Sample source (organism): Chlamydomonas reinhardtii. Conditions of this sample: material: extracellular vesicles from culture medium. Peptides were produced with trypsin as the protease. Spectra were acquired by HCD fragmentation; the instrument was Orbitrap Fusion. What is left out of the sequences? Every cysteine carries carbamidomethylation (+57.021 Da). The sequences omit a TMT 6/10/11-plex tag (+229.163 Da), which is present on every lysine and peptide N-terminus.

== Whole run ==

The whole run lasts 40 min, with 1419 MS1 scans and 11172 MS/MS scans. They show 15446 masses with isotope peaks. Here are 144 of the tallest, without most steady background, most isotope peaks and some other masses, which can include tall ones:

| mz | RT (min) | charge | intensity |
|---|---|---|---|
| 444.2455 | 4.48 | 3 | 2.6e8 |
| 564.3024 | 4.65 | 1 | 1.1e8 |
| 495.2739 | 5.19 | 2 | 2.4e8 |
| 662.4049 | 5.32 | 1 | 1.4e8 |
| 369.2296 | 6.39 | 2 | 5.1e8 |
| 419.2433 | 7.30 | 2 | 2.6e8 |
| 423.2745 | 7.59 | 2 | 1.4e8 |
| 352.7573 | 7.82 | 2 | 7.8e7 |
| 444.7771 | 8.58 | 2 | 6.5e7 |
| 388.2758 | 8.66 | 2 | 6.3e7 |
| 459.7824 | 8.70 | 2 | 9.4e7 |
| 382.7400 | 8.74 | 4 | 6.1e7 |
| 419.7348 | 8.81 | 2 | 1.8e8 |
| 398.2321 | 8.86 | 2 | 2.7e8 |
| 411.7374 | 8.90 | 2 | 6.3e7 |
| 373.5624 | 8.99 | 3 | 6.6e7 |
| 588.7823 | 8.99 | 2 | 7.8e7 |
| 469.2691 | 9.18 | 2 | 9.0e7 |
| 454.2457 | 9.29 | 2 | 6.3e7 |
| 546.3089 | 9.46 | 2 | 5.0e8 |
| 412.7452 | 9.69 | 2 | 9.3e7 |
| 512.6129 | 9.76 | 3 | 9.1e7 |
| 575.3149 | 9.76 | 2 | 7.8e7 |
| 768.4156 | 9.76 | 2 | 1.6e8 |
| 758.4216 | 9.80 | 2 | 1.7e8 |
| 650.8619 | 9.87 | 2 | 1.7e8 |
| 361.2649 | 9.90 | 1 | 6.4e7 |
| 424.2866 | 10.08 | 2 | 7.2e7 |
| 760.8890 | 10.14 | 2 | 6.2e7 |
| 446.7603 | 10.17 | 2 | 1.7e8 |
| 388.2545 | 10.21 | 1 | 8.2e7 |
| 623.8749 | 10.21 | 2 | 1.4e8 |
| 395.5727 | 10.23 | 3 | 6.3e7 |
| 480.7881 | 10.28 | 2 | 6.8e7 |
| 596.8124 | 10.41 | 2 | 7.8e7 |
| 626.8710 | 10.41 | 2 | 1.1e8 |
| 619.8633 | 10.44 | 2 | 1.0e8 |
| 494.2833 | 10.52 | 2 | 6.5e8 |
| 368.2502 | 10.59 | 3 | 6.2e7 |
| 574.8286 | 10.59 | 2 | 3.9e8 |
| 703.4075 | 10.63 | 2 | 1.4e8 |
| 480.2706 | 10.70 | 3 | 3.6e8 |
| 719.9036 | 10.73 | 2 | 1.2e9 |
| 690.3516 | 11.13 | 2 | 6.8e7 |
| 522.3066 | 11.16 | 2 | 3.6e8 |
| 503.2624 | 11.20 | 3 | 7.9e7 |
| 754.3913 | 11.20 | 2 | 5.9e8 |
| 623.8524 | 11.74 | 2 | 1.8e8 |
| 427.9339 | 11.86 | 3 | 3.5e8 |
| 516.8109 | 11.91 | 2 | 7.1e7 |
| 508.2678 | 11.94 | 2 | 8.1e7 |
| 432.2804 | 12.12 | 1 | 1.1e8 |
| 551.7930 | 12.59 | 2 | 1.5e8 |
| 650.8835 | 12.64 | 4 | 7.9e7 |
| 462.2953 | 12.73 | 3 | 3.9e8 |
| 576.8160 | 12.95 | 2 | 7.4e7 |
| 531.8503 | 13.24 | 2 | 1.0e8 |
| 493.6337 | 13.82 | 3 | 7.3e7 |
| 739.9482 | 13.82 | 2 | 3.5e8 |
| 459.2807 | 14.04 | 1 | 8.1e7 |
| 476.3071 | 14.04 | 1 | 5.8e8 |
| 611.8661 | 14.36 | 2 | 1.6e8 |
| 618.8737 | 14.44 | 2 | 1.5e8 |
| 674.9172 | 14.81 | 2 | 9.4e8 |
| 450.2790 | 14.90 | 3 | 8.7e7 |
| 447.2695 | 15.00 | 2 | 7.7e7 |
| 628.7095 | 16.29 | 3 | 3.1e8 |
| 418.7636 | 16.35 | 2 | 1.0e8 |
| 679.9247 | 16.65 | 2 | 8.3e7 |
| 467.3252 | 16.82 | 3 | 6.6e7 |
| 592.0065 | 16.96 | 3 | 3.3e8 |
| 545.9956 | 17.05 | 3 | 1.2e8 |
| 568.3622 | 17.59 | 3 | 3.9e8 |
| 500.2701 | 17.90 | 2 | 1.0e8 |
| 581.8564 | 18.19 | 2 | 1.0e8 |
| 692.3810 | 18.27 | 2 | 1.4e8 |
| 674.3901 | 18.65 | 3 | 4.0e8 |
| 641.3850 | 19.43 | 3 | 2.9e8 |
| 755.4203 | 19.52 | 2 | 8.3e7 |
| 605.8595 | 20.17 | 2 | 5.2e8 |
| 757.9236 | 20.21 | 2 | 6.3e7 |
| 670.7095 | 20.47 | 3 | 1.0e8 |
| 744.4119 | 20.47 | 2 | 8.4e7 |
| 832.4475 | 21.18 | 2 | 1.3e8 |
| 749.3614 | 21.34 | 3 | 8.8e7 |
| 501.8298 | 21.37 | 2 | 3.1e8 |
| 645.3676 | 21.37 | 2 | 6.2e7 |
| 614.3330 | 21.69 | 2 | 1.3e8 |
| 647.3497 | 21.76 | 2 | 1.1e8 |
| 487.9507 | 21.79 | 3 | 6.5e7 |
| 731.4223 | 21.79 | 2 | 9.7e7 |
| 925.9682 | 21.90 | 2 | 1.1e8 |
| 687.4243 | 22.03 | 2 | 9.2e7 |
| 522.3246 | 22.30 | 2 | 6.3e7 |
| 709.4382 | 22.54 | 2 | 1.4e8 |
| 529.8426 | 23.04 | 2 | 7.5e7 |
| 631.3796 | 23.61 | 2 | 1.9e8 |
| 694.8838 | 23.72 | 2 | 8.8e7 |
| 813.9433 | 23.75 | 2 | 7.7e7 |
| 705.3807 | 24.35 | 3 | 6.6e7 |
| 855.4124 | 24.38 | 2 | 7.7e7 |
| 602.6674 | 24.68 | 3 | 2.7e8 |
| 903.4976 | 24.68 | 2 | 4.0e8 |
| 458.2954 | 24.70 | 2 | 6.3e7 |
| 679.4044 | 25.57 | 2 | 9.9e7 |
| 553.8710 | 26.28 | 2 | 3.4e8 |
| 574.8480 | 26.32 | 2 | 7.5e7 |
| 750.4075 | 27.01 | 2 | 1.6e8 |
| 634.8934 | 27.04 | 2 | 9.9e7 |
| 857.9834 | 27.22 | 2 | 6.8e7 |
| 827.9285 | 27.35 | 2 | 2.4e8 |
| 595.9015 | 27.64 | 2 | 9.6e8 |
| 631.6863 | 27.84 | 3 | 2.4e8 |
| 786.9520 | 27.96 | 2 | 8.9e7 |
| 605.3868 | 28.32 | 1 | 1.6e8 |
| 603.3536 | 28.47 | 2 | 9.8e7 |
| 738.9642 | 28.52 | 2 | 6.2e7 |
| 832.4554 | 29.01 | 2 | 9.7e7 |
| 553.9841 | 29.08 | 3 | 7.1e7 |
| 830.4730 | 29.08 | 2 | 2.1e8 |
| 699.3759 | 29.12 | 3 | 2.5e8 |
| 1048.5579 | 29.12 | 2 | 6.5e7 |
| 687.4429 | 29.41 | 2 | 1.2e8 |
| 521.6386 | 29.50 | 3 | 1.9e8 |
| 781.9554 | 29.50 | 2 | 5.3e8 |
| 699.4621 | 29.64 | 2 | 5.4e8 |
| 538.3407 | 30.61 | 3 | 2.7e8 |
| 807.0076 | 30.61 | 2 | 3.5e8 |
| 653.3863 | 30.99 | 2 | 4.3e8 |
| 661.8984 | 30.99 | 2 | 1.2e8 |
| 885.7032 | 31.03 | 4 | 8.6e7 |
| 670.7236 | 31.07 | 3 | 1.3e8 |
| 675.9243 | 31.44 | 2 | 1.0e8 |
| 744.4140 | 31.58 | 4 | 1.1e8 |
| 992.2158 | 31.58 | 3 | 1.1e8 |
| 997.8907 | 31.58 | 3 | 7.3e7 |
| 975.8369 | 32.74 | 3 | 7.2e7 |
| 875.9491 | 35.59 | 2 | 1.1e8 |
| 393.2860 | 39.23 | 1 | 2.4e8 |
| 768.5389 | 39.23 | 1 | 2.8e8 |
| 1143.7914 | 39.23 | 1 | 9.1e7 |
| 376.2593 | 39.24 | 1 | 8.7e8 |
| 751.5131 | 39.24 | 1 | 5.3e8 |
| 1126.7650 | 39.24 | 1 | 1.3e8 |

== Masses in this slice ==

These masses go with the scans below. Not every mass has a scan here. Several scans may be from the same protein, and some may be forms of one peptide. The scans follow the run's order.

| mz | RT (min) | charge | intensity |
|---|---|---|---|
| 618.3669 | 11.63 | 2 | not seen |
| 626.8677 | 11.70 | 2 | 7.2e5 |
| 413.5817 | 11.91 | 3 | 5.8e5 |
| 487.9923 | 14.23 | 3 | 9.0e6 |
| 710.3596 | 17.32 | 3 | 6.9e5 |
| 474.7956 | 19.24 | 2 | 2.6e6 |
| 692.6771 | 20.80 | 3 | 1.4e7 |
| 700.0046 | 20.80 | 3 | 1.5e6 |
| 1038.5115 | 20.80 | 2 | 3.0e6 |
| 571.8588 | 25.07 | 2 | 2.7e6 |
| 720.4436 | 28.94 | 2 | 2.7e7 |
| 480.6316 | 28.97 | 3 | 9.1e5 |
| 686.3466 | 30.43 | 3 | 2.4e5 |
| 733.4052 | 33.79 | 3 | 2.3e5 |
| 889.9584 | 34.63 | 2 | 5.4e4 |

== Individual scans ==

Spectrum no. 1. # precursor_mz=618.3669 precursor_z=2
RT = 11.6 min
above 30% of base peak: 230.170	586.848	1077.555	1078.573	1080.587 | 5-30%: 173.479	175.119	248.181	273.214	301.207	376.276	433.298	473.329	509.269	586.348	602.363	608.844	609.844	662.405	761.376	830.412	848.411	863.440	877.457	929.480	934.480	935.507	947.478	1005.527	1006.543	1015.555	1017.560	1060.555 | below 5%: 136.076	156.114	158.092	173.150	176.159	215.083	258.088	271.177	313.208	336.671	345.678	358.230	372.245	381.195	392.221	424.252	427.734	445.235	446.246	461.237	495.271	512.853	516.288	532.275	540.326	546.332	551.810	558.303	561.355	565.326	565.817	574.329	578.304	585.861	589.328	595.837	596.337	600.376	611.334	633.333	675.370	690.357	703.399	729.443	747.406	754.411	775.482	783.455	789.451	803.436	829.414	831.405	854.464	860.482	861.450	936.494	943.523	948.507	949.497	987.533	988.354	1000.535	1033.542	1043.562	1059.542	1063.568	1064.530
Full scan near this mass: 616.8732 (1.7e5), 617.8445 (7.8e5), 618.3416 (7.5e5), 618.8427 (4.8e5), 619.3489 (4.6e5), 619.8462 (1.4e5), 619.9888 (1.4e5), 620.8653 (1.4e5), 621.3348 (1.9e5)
Peptide: ACITQGK, probability 90%
Protein: Centromere protein J C-terminal domain-containing protein (CHLRE_06g303200v5, A0A2K3DR82)
Peak assignments: 376.276 is y1 +K, 433.298 is y2 +G, 561.355 is y3 +Q, 662.405 is y4 +T, 775.482 is y5 +I, 935.507 is y6 +C, 301.207 is b1 +A, 461.237 is b2 +C, 574.329 is b3 +I, 675.370 is b4 +T, 803.436 is b5 +Q, 273.214 is a1, 546.332 is a3, 609.844 is precursor-NH3++, 230.170 is cleaved tag

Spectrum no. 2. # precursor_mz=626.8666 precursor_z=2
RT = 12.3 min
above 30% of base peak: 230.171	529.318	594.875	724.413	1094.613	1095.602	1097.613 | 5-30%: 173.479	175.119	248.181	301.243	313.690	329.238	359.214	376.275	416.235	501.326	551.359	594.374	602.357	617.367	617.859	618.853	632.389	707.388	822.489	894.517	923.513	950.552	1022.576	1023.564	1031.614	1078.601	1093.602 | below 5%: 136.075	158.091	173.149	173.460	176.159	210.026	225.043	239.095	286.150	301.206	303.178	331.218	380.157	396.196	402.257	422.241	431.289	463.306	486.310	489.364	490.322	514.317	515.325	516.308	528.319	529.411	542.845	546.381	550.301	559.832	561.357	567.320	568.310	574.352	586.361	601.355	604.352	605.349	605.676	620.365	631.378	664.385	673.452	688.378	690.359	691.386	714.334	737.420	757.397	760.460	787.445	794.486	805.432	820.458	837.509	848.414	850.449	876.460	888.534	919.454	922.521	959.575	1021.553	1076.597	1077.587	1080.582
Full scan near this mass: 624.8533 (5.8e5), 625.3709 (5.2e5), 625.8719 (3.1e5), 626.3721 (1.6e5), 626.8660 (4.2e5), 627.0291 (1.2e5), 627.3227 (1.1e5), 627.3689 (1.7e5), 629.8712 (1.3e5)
Peptide: EGIPPVQQR, probability 98%
Protein: a variant or close relative of Ubiquitin-ribosomal protein eL40z fusion protein (UBI1, P0CH11)
Peak assignments: 175.119 is y1 +R, 303.178 is y2 +Q, 724.413 is y6, 894.517 is y8 +GI, 359.214 is b1 +E, 416.235 is b2 +G, 529.318 is b3 +I, 822.489 is b6 +PPV, 950.552 is b7 +Q, 1078.601 is b8 +Q, 158.091 is y1-NH3, 286.150 is y2-NH3, 707.388 is y6-NH3, 331.218 is a1, 501.326 is a3, 617.859 is precursor-H2O++, 422.241 is internal-PPVQ, 550.301 is internal-PPVQQ, 230.171 is cleaved tag

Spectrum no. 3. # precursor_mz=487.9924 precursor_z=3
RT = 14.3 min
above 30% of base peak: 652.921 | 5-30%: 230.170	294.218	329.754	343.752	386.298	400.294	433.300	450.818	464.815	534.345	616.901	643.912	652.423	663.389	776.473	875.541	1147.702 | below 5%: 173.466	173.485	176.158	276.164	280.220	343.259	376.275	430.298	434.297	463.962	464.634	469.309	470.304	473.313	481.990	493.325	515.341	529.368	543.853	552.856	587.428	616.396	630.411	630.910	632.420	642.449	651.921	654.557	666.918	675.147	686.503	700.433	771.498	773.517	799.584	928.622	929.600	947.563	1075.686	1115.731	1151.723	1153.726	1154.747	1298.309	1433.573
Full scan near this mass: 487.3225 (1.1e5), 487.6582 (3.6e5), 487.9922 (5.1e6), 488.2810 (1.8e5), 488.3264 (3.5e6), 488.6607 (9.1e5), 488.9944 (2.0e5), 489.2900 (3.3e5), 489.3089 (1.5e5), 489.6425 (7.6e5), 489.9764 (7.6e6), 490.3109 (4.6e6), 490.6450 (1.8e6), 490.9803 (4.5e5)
Peptide: KVLETGK, probability 99%
Protein: KOW domain-containing protein (CHLRE_16g652550v5, A8J9D9)
Peak assignments: 376.275 is y1 +K, 433.300 is y2 +G, 534.345 is y3 +T, 663.389 is y4 +E, 776.473 is y5 +L, 875.541 is y6 +V, 587.428 is b1 +K, 294.218 is b1++, 686.503 is b2 +V, 343.752 is b2++, 799.584 is b3 +L, 400.294 is b3++, 928.622 is b4 +E, 464.815 is b4++, 515.341 is b5++ +T, 543.853 is b6++ +G, 481.990 is precursor-H2O+++, 230.170 is cleaved tag

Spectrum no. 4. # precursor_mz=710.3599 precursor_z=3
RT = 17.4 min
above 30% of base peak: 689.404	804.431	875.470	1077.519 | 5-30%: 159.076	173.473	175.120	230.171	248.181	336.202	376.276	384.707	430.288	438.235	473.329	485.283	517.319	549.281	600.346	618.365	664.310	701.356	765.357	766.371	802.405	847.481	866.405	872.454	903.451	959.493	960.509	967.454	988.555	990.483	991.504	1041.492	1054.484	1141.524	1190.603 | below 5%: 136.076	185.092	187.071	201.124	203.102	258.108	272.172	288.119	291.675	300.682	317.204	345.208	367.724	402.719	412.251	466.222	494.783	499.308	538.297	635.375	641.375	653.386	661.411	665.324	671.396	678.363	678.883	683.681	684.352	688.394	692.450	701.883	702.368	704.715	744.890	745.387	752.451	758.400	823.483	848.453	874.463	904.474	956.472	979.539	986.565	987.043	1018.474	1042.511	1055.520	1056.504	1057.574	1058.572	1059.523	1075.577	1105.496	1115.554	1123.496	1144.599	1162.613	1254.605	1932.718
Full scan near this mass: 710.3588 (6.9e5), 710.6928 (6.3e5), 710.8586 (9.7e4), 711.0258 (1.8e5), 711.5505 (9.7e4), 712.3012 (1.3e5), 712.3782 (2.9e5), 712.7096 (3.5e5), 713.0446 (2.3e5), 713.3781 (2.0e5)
Peptide: SLSTAN[Deamidated]AISSTTTDGGLM[Oxidation]R, probability 99%
Protein: Uncharacterized protein (CHLRE_16g680250v5, A0A2K3CV38)
Peak assignments: 175.120 is y1 +R, 549.281 is y5, 664.310 is y6 +D, 765.357 is y7 +T, 866.405 is y8 +T, 967.454 is y9 +T, 1054.484 is y10 +S, 1141.524 is y11 +S, 1254.605 is y12 +I, 317.204 is b1 +S, 430.288 is b2 +L, 517.319 is b3 +S, 618.365 is b4 +T, 689.404 is b5 +A, 804.431 is b6 +N[Deamidated], 875.470 is b7 +A, 988.555 is b8 +I, 1075.577 is b9 +S, 1162.613 is b10 +S, 485.283 is y5-CH4SO, 701.356 is y7-CH4SO, 802.405 is y8-CH4SO, 903.451 is y9-CH4SO, 990.483 is y10-CH4SO, 1077.519 is y11-CH4SO, 1123.496 is y11-H2O, 1190.603 is y12-CH4SO, 499.308 is b3-H2O, 671.396 is b5-H2O, 1057.574 is b9-H2O, 1144.599 is b10-H2O, 661.411 is a5, 159.076 is internal-AN[Deamidated]-CO, 185.092 is internal-TT-H2O, 187.071 is internal-AN[Deamidated], 201.124 is internal-LS, 203.102 is internal-TT, 258.108 is internal-AN[Deamidated]A, 288.119 is internal-TAN[Deamidated], 230.171 is cleaved tag

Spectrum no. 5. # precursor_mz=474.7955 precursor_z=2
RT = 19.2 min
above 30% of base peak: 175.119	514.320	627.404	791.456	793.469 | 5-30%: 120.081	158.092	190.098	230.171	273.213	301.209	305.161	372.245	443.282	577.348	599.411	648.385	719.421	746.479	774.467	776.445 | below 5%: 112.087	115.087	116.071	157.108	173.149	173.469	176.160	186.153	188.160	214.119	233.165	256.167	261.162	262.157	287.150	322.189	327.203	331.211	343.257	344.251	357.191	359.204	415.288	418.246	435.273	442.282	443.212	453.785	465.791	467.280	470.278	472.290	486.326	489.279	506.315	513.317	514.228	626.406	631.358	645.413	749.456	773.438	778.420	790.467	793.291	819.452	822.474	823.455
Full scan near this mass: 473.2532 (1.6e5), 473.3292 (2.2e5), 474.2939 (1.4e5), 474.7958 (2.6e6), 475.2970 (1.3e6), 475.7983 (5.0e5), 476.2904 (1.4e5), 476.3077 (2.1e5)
Peptide: AAAALFR, probability 99%
Protein: Uncharacterized protein (CHLRE_01g009500v5, A0A2K3E5B6)
Peak assignments: 175.119 is y1 +R, 322.189 is y2 +F, 435.273 is y3 +L, 506.315 is y4 +A, 577.348 is y5 +A, 648.385 is y6 +A, 301.209 is b1 +A, 372.245 is b2 +A, 443.282 is b3 +A, 514.320 is b4 +A, 627.404 is b5 +L, 774.467 is b6 +F, 157.108 is y1-H2O, 158.092 is y1-NH3, 305.161 is y2-NH3, 418.246 is y3-NH3, 489.279 is y4-NH3, 631.358 is y6-NH3, 273.213 is a1, 344.251 is a2, 415.288 is a3, 486.326 is a4, 599.411 is a5, 746.479 is a6, 465.791 is precursor-H2O++, 214.119 is internal-AAA, 233.165 is internal-LF-CO, 256.167 is internal-AAL, 261.162 is internal-LF, 327.203 is internal-AAAL, 112.087 is immonium R-NH3, 120.081 is immonium F, 230.171 is cleaved tag

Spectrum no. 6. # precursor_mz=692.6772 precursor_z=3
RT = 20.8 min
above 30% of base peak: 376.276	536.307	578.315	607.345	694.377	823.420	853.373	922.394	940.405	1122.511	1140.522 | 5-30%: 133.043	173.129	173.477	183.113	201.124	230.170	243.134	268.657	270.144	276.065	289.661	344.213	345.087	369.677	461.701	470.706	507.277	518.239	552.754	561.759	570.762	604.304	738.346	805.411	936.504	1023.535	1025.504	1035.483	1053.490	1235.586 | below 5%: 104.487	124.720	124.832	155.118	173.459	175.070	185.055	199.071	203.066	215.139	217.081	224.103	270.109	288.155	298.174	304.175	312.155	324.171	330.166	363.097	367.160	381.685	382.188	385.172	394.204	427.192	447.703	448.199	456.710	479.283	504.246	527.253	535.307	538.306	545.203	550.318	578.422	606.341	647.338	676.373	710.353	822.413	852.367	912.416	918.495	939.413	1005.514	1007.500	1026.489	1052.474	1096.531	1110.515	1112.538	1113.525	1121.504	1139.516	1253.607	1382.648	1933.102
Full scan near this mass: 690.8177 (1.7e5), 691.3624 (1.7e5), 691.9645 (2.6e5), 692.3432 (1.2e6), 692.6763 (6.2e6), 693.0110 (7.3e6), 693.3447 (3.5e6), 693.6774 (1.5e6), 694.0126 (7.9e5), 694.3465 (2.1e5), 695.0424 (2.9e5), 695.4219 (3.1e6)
Peptide: NYACDSLSIESACK, probability 99%
Protein: Uncharacterized protein (CHLRE_16g680250v5, A0A2K3CV38)
Peak assignments: 376.276 is y1 +K, 536.307 is y2 +C, 268.657 is y2++, 607.345 is y3 +A, 304.175 is y3++, 694.377 is y4 +S, 823.420 is y5 +E, 936.504 is y6 +I, 1023.535 is y7 +S, 344.213 is b1 +N, 507.277 is b2 +Y, 578.315 is b3 +A, 738.346 is b4 +C, 853.373 is b5 +D, 940.405 is b6 +S, 1053.490 is b7 +L, 1140.522 is b8 +S, 1253.607 is b9 +I, 1382.648 is b10 +E, 676.373 is y4-H2O, 805.411 is y5-H2O, 918.495 is y6-H2O, 922.394 is b6-H2O, 1035.483 is b7-H2O, 1122.511 is b8-H2O, 1235.586 is b9-H2O, 479.283 is a2, 550.318 is a3, 710.353 is a4, 912.416 is a6, 173.129 is internal-SL-CO, 175.070 is internal-DS-CO, 183.113 is internal-SL-H2O, 185.055 is internal-DS-H2O, 199.071 is internal-ES-H2O, 201.124 is internal-SL, 203.066 is internal-DS, 215.139 is internal-IE-CO, 217.081 is internal-ES, 243.134 is internal-IE, 270.144 is internal-SLS-H2O, 276.065 is internal-CD, 288.155 is internal-SLS, 312.155 is internal-SIE-H2O, 330.166 is internal-SIE, 345.087 is internal-CDS-H2O, 363.097 is internal-CDS, 133.043 is immonium C(cam), 230.170 is cleaved tag

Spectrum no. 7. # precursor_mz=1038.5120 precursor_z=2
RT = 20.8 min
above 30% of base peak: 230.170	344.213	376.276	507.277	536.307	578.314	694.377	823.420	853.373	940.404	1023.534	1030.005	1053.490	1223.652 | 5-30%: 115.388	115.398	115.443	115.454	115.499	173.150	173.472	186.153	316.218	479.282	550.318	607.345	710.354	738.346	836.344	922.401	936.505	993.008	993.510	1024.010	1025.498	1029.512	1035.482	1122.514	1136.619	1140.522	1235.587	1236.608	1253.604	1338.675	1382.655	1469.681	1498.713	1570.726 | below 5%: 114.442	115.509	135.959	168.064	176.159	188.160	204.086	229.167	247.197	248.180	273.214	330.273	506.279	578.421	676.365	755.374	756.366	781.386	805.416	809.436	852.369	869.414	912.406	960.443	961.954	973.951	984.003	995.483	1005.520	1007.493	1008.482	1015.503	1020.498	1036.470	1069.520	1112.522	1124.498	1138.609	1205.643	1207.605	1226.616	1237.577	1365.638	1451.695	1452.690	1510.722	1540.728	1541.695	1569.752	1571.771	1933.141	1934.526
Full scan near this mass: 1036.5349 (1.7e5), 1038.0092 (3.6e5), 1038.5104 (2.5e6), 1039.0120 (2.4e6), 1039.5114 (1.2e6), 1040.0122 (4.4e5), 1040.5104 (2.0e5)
Same neutral mass as scan 6, in a different charge state and at about the same time. The peaks in common include that scan's b10, y1, y2, y3, y4, y5, y6 and y7.
Peptide: NYACDSLSIESACK, probability 99%
Protein: Uncharacterized protein (CHLRE_16g680250v5, A0A2K3CV38)
Peak assignments: 376.276 is y1 +K, 536.307 is y2 +C, 607.345 is y3 +A, 694.377 is y4 +S, 823.420 is y5 +E, 936.505 is y6 +I, 1023.534 is y7 +S, 1136.619 is y8 +L, 1223.652 is y9 +S, 1338.675 is y10 +D, 1498.713 is y11 +C, 1569.752 is y12 +A, 344.213 is b1 +N, 507.277 is b2 +Y, 578.314 is b3 +A, 738.346 is b4 +C, 853.373 is b5 +D, 940.404 is b6 +S, 1053.490 is b7 +L, 1140.522 is b8 +S, 1253.604 is b9 +I, 1382.655 is b10 +E, 1469.681 is b11 +S, 1540.728 is b12 +A, 676.365 is y4-H2O, 805.416 is y5-H2O, 1005.520 is y7-H2O, 1205.643 is y9-H2O, 836.344 is b5-NH3, 922.401 is b6-H2O, 1035.482 is b7-H2O, 1036.470 is b7-NH3, 1122.514 is b8-H2O, 1235.587 is b9-H2O, 316.218 is a1, 479.282 is a2, 550.318 is a3, 710.354 is a4, 912.406 is a6, 1025.498 is a7, 1112.522 is a8, 1029.512 is precursor-H2O++, 1030.005 is precursor-NH3++, 230.170 is cleaved tag

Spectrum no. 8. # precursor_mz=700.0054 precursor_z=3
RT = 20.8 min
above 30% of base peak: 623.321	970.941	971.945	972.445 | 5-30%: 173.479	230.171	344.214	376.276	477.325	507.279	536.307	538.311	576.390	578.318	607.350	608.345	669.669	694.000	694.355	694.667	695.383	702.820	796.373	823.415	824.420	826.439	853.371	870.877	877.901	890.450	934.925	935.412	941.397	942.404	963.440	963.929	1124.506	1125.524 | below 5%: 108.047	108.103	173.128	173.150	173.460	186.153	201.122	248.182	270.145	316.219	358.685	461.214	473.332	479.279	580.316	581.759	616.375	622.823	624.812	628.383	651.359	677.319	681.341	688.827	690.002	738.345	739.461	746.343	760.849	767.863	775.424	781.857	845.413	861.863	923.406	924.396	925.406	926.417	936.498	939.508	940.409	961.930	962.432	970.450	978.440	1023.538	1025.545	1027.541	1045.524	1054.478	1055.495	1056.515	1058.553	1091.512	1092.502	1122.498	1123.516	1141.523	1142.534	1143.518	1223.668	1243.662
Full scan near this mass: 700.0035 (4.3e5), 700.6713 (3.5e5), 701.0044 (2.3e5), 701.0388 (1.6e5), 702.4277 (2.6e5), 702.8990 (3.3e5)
Relative to scan 6, this peptide measures about 21.98 Da heavier. The peaks in common include scan 6's b2, b3, b4, b5, b6, y1, y2 and y3. Shifted by that mass: that scan's y5 to 845.413, y7 to 1045.524.
Peptide: NYACDSLSIESACK, carrying a sodium ion in place of a proton (+21.982 Da) at an undetermined site, probability 90%
Protein: Uncharacterized protein (CHLRE_16g680250v5, A0A2K3CV38)
Peak assignments: 376.276 is y1 +K, 536.307 is y2 +C, 607.350 is y3 +A, 845.413 is y5 +E[Cation:Na]S, 1045.524 is y7 +SI, 623.321 is y9++ +SL, 760.849 is y11++ +CD, 796.373 is y12++ +A, 877.901 is y13++ +Y, 344.214 is b1 +N, 507.279 is b2 +Y, 578.318 is b3 +A, 738.345 is b4 +C, 853.371 is b5 +D, 940.409 is b6 +S, 1122.498 is b8-H2O, 316.219 is a1, 479.279 is a2, 694.000 is precursor-H2O+++, 230.171 is cleaved tag

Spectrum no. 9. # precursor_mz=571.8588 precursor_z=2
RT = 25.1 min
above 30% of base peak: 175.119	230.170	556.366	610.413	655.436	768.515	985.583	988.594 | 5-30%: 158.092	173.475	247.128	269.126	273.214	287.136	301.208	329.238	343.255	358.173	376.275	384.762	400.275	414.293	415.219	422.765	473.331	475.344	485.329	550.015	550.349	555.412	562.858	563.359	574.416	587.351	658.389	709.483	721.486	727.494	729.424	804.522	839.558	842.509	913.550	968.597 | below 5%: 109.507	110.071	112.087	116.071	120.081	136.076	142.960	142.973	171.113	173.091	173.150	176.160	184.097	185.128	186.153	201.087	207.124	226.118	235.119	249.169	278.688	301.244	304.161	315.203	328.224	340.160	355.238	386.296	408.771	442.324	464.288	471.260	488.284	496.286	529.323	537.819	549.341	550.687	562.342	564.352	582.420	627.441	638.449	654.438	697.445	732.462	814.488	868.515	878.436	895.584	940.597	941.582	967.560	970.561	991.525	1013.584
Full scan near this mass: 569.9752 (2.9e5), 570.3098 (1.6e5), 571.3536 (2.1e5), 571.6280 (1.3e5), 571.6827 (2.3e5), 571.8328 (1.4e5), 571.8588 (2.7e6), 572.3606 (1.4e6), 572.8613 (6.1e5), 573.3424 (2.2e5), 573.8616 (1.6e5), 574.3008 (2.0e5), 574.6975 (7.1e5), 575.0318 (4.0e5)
Peptide: ALAAVLAER, probability 99%
Protein: RNA-editing substrate-binding complex 6 protein domain-containing protein (CHLRE_09g386200v5, A0A2K3DCD9)
Peak assignments: 175.119 is y1 +R, 304.161 is y2 +E, 488.284 is y4 +LA, 587.351 is y5 +V, 658.389 is y6 +A, 729.424 is y7 +A, 842.509 is y8 +L, 301.208 is b1 +A, 414.293 is b2 +L, 485.329 is b3 +A, 556.366 is b4 +A, 655.436 is b5 +V, 768.515 is b6 +L, 839.558 is b7 +A, 968.597 is b8 +E, 158.092 is y1-NH3, 287.136 is y2-NH3, 358.173 is y3-NH3, 471.260 is y4-NH3, 273.214 is a1, 386.296 is a2, 627.441 is a5, 562.858 is precursor-H2O++, 171.113 is internal-AV, 173.091 is internal-AE-CO, 185.128 is internal-LA, 201.087 is internal-AE, 355.238 is internal-LAAV, 112.087 is immonium R-NH3, 230.170 is cleaved tag, 563.359 is precursor-H2O++ iso1

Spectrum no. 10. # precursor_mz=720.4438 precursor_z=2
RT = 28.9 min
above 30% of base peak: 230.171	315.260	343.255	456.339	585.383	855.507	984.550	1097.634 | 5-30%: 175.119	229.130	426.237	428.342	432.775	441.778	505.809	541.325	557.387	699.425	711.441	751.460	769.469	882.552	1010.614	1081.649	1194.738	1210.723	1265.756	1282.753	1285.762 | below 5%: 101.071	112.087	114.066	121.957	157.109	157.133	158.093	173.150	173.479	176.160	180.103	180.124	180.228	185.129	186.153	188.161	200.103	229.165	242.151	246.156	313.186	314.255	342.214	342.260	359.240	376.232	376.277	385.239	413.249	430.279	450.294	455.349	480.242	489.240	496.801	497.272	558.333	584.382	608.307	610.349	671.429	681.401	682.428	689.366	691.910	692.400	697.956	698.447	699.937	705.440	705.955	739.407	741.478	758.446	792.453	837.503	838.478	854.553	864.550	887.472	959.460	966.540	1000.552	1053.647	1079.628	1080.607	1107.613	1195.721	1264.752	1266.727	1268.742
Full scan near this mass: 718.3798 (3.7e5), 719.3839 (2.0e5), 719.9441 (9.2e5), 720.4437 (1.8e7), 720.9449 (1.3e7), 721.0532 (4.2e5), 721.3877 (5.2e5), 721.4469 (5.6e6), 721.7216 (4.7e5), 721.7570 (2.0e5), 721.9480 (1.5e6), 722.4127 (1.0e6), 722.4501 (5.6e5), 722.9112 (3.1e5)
Peptide: IIEPSLQALAR, probability 99%
Protein: Ubiquitin-ribosomal protein eL40z fusion protein (UBI1, P0CH11)
Peak assignments: 175.119 is y1 +R, 246.156 is y2 +A, 359.240 is y3 +L, 430.279 is y4 +A, 558.333 is y5 +Q, 671.429 is y6 +L, 758.446 is y7 +S, 855.507 is y8 +P, 984.550 is y9 +E, 1097.634 is y10 +I, 343.255 is b1 +I, 456.339 is b2 +I, 585.383 is b3 +E, 682.428 is b4 +P, 769.469 is b5 +S, 882.552 is b6 +L, 1010.614 is b7 +Q, 1081.649 is b8 +A, 1194.738 is b9 +L, 1265.756 is b10 +A, 157.109 is y1-H2O, 158.093 is y1-NH3, 229.130 is y2-NH3, 342.214 is y3-NH3, 413.249 is y4-NH3, 837.503 is y8-H2O, 838.478 is y8-NH3, 966.540 is y9-H2O, 1079.628 is y10-H2O, 1080.607 is y10-NH3, 751.460 is b5-H2O, 864.550 is b6-H2O, 315.260 is a1, 428.342 is a2, 557.387 is a3, 854.553 is a6, 1053.647 is a8, 711.441 is precursor-H2O++, 157.133 is internal-AL-CO, 185.129 is internal-AL, 200.103 is internal-QA, 242.151 is internal-LQ, 313.186 is internal-LQA, 426.237 is internal-PSLQ, 497.272 is internal-PSLQA, 101.071 is immonium Q, 112.087 is immonium R-NH3, 230.171 is cleaved tag

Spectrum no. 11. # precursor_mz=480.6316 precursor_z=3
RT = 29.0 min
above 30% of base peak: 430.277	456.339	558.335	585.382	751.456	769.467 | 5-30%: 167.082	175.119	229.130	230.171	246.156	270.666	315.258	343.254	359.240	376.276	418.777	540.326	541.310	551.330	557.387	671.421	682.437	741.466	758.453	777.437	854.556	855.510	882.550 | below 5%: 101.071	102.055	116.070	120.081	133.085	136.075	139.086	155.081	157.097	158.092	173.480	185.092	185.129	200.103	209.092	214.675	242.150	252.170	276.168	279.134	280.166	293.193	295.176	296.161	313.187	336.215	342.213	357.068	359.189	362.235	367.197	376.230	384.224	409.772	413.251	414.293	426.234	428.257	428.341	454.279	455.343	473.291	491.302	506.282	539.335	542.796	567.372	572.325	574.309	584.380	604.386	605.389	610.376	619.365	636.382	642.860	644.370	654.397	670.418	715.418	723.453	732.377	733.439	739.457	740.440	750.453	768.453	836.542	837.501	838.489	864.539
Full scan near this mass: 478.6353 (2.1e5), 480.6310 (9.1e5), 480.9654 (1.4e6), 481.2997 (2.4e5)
The same neutral mass as scan 10, at another charge and at about the same time. Recurring here: scan 10's y1, y2, y3, y4, y5, y6, y7 and y8.
Peptide: IIEPSLQALAR, probability 99%
Protein: Ubiquitin-ribosomal protein eL40z fusion protein (UBI1, P0CH11)
Peak assignments: 175.119 is y1 +R, 246.156 is y2 +A, 359.240 is y3 +L, 430.277 is y4 +A, 558.335 is y5 +Q, 671.421 is y6 +L, 336.215 is y6++, 758.453 is y7 +S, 855.510 is y8 +P, 428.257 is y8++, 343.254 is b1 +I, 456.339 is b2 +I, 585.382 is b3 +E, 682.437 is b4 +P, 769.467 is b5 +S, 882.550 is b6 +L, 158.092 is y1-NH3, 229.130 is y2-NH3, 342.213 is y3-NH3, 413.251 is y4-NH3, 541.310 is y5-NH3, 654.397 is y6-NH3, 740.440 is y7-H2O, 837.501 is y8-H2O, 567.372 is b3-H2O, 751.456 is b5-H2O, 864.539 is b6-H2O, 315.258 is a1, 428.341 is a2, 557.387 is a3, 854.556 is a6, 157.097 is internal-PS-CO, 167.082 is internal-PS-H2O, 185.092 is internal-PS, 185.129 is internal-AL, 200.103 is internal-QA, 242.150 is internal-LQ, 313.187 is internal-LQA, 384.224 is internal-QALA, 426.234 is internal-PSLQ, 101.071 is immonium Q, 102.055 is immonium E, 230.171 is cleaved tag

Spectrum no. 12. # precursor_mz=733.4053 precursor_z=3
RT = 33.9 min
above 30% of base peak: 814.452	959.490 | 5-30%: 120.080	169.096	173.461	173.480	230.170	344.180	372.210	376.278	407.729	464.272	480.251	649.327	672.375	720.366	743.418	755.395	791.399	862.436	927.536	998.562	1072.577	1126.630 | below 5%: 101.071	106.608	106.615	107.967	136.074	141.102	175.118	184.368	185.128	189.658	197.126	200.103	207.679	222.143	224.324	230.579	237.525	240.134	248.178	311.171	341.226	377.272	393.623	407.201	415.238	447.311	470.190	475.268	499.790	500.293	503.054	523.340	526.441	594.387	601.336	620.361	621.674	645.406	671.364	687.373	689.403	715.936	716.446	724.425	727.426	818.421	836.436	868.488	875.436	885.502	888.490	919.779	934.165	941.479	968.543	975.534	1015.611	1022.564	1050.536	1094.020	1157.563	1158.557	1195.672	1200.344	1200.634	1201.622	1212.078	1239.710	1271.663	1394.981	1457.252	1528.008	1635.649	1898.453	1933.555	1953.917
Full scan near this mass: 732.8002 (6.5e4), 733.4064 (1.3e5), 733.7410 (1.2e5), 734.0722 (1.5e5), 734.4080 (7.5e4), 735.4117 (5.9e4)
Peptide: EELAAALAQLPAAASSAASAR, probability 99%
Protein: Uncharacterized protein (CHLRE_01g009500v5, A0A2K3E5B6)
Peak assignments: 175.118 is y1 +R, 475.268 is y5, 649.327 is y7 +SS, 720.366 is y8 +A, 791.399 is y9 +A, 862.436 is y10 +A, 959.490 is y11 +P, 480.251 is y11++, 1072.577 is y12 +L, 1200.634 is y13 +Q, 1271.663 is y14 +A, 601.336 is b3 +EEL, 672.375 is b4 +A, 743.418 is b5 +A, 814.452 is b6 +A, 927.536 is b7 +L, 998.562 is b8 +A, 1126.630 is b9 +Q, 1239.710 is b10 +L, 941.479 is y11-H2O, 755.395 is y17-NH3++, 141.102 is internal-PA-CO, 169.096 is internal-PA, 185.128 is internal-LA, 200.103 is internal-AQ, 240.134 is internal-PAA, 311.171 is internal-PAAA, 101.071 is immonium Q, 230.170 is cleaved tag

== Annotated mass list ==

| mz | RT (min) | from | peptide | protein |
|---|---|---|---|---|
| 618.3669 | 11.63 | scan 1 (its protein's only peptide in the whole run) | ACITQGK | Centromere protein J C-terminal domain-containing protein (A0A2K3DR82) (rests on one peptide) |
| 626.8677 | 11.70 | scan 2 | EGIPPVQQR | a variant or close relative of UBI1 |
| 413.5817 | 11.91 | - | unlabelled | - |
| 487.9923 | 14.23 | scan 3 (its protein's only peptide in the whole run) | KVLETGK | KOW domain-containing protein (A8J9D9) (rests on one peptide) |
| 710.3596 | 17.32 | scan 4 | SLSTAN[Deamidated]AISSTTTDGGLM[Oxidation]R | Uncharacterized protein (A0A2K3CV38) |
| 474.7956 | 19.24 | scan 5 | AAAALFR | Uncharacterized protein (A0A2K3E5B6) |
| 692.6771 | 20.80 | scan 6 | NYACDSLSIESACK | Uncharacterized protein (A0A2K3CV38) |
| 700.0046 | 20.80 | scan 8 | NYACDSLSIESACK + a sodium ion in place of a proton (+21.982 Da) (site open) | Uncharacterized protein (A0A2K3CV38) |
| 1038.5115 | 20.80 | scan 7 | NYACDSLSIESACK | Uncharacterized protein (A0A2K3CV38) |
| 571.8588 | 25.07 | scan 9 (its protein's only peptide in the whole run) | ALAAVLAER | RNA-editing substrate-binding complex 6 protein domain-containing protein (A0A2K3DCD9) (rests on one peptide) |
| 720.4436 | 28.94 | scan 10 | IIEPSLQALAR | UBI1 |
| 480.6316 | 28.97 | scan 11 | IIEPSLQALAR | UBI1 |
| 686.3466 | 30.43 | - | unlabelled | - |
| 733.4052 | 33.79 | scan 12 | EELAAALAQLPAAASSAASAR | Uncharacterized protein (A0A2K3E5B6) |
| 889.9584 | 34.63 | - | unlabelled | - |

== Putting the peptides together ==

- Scans 2, 10 and 11: 2 peptides of Ubiquitin-ribosomal protein eL40z fusion protein (UBI1, P0CH11) or of its close relatives.
- Scans 4, 6, 7 and 8: 2 peptides of Uncharacterized protein (CHLRE_16g680250v5, A0A2K3CV38). These scans cover residues 87-100 and 213-231 of its 391 residues.
- Scans 5 and 12: 2 peptides of Uncharacterized protein (CHLRE_01g009500v5, A0A2K3E5B6). These scans cover residues 153-159 and 450-470 of its 764 residues.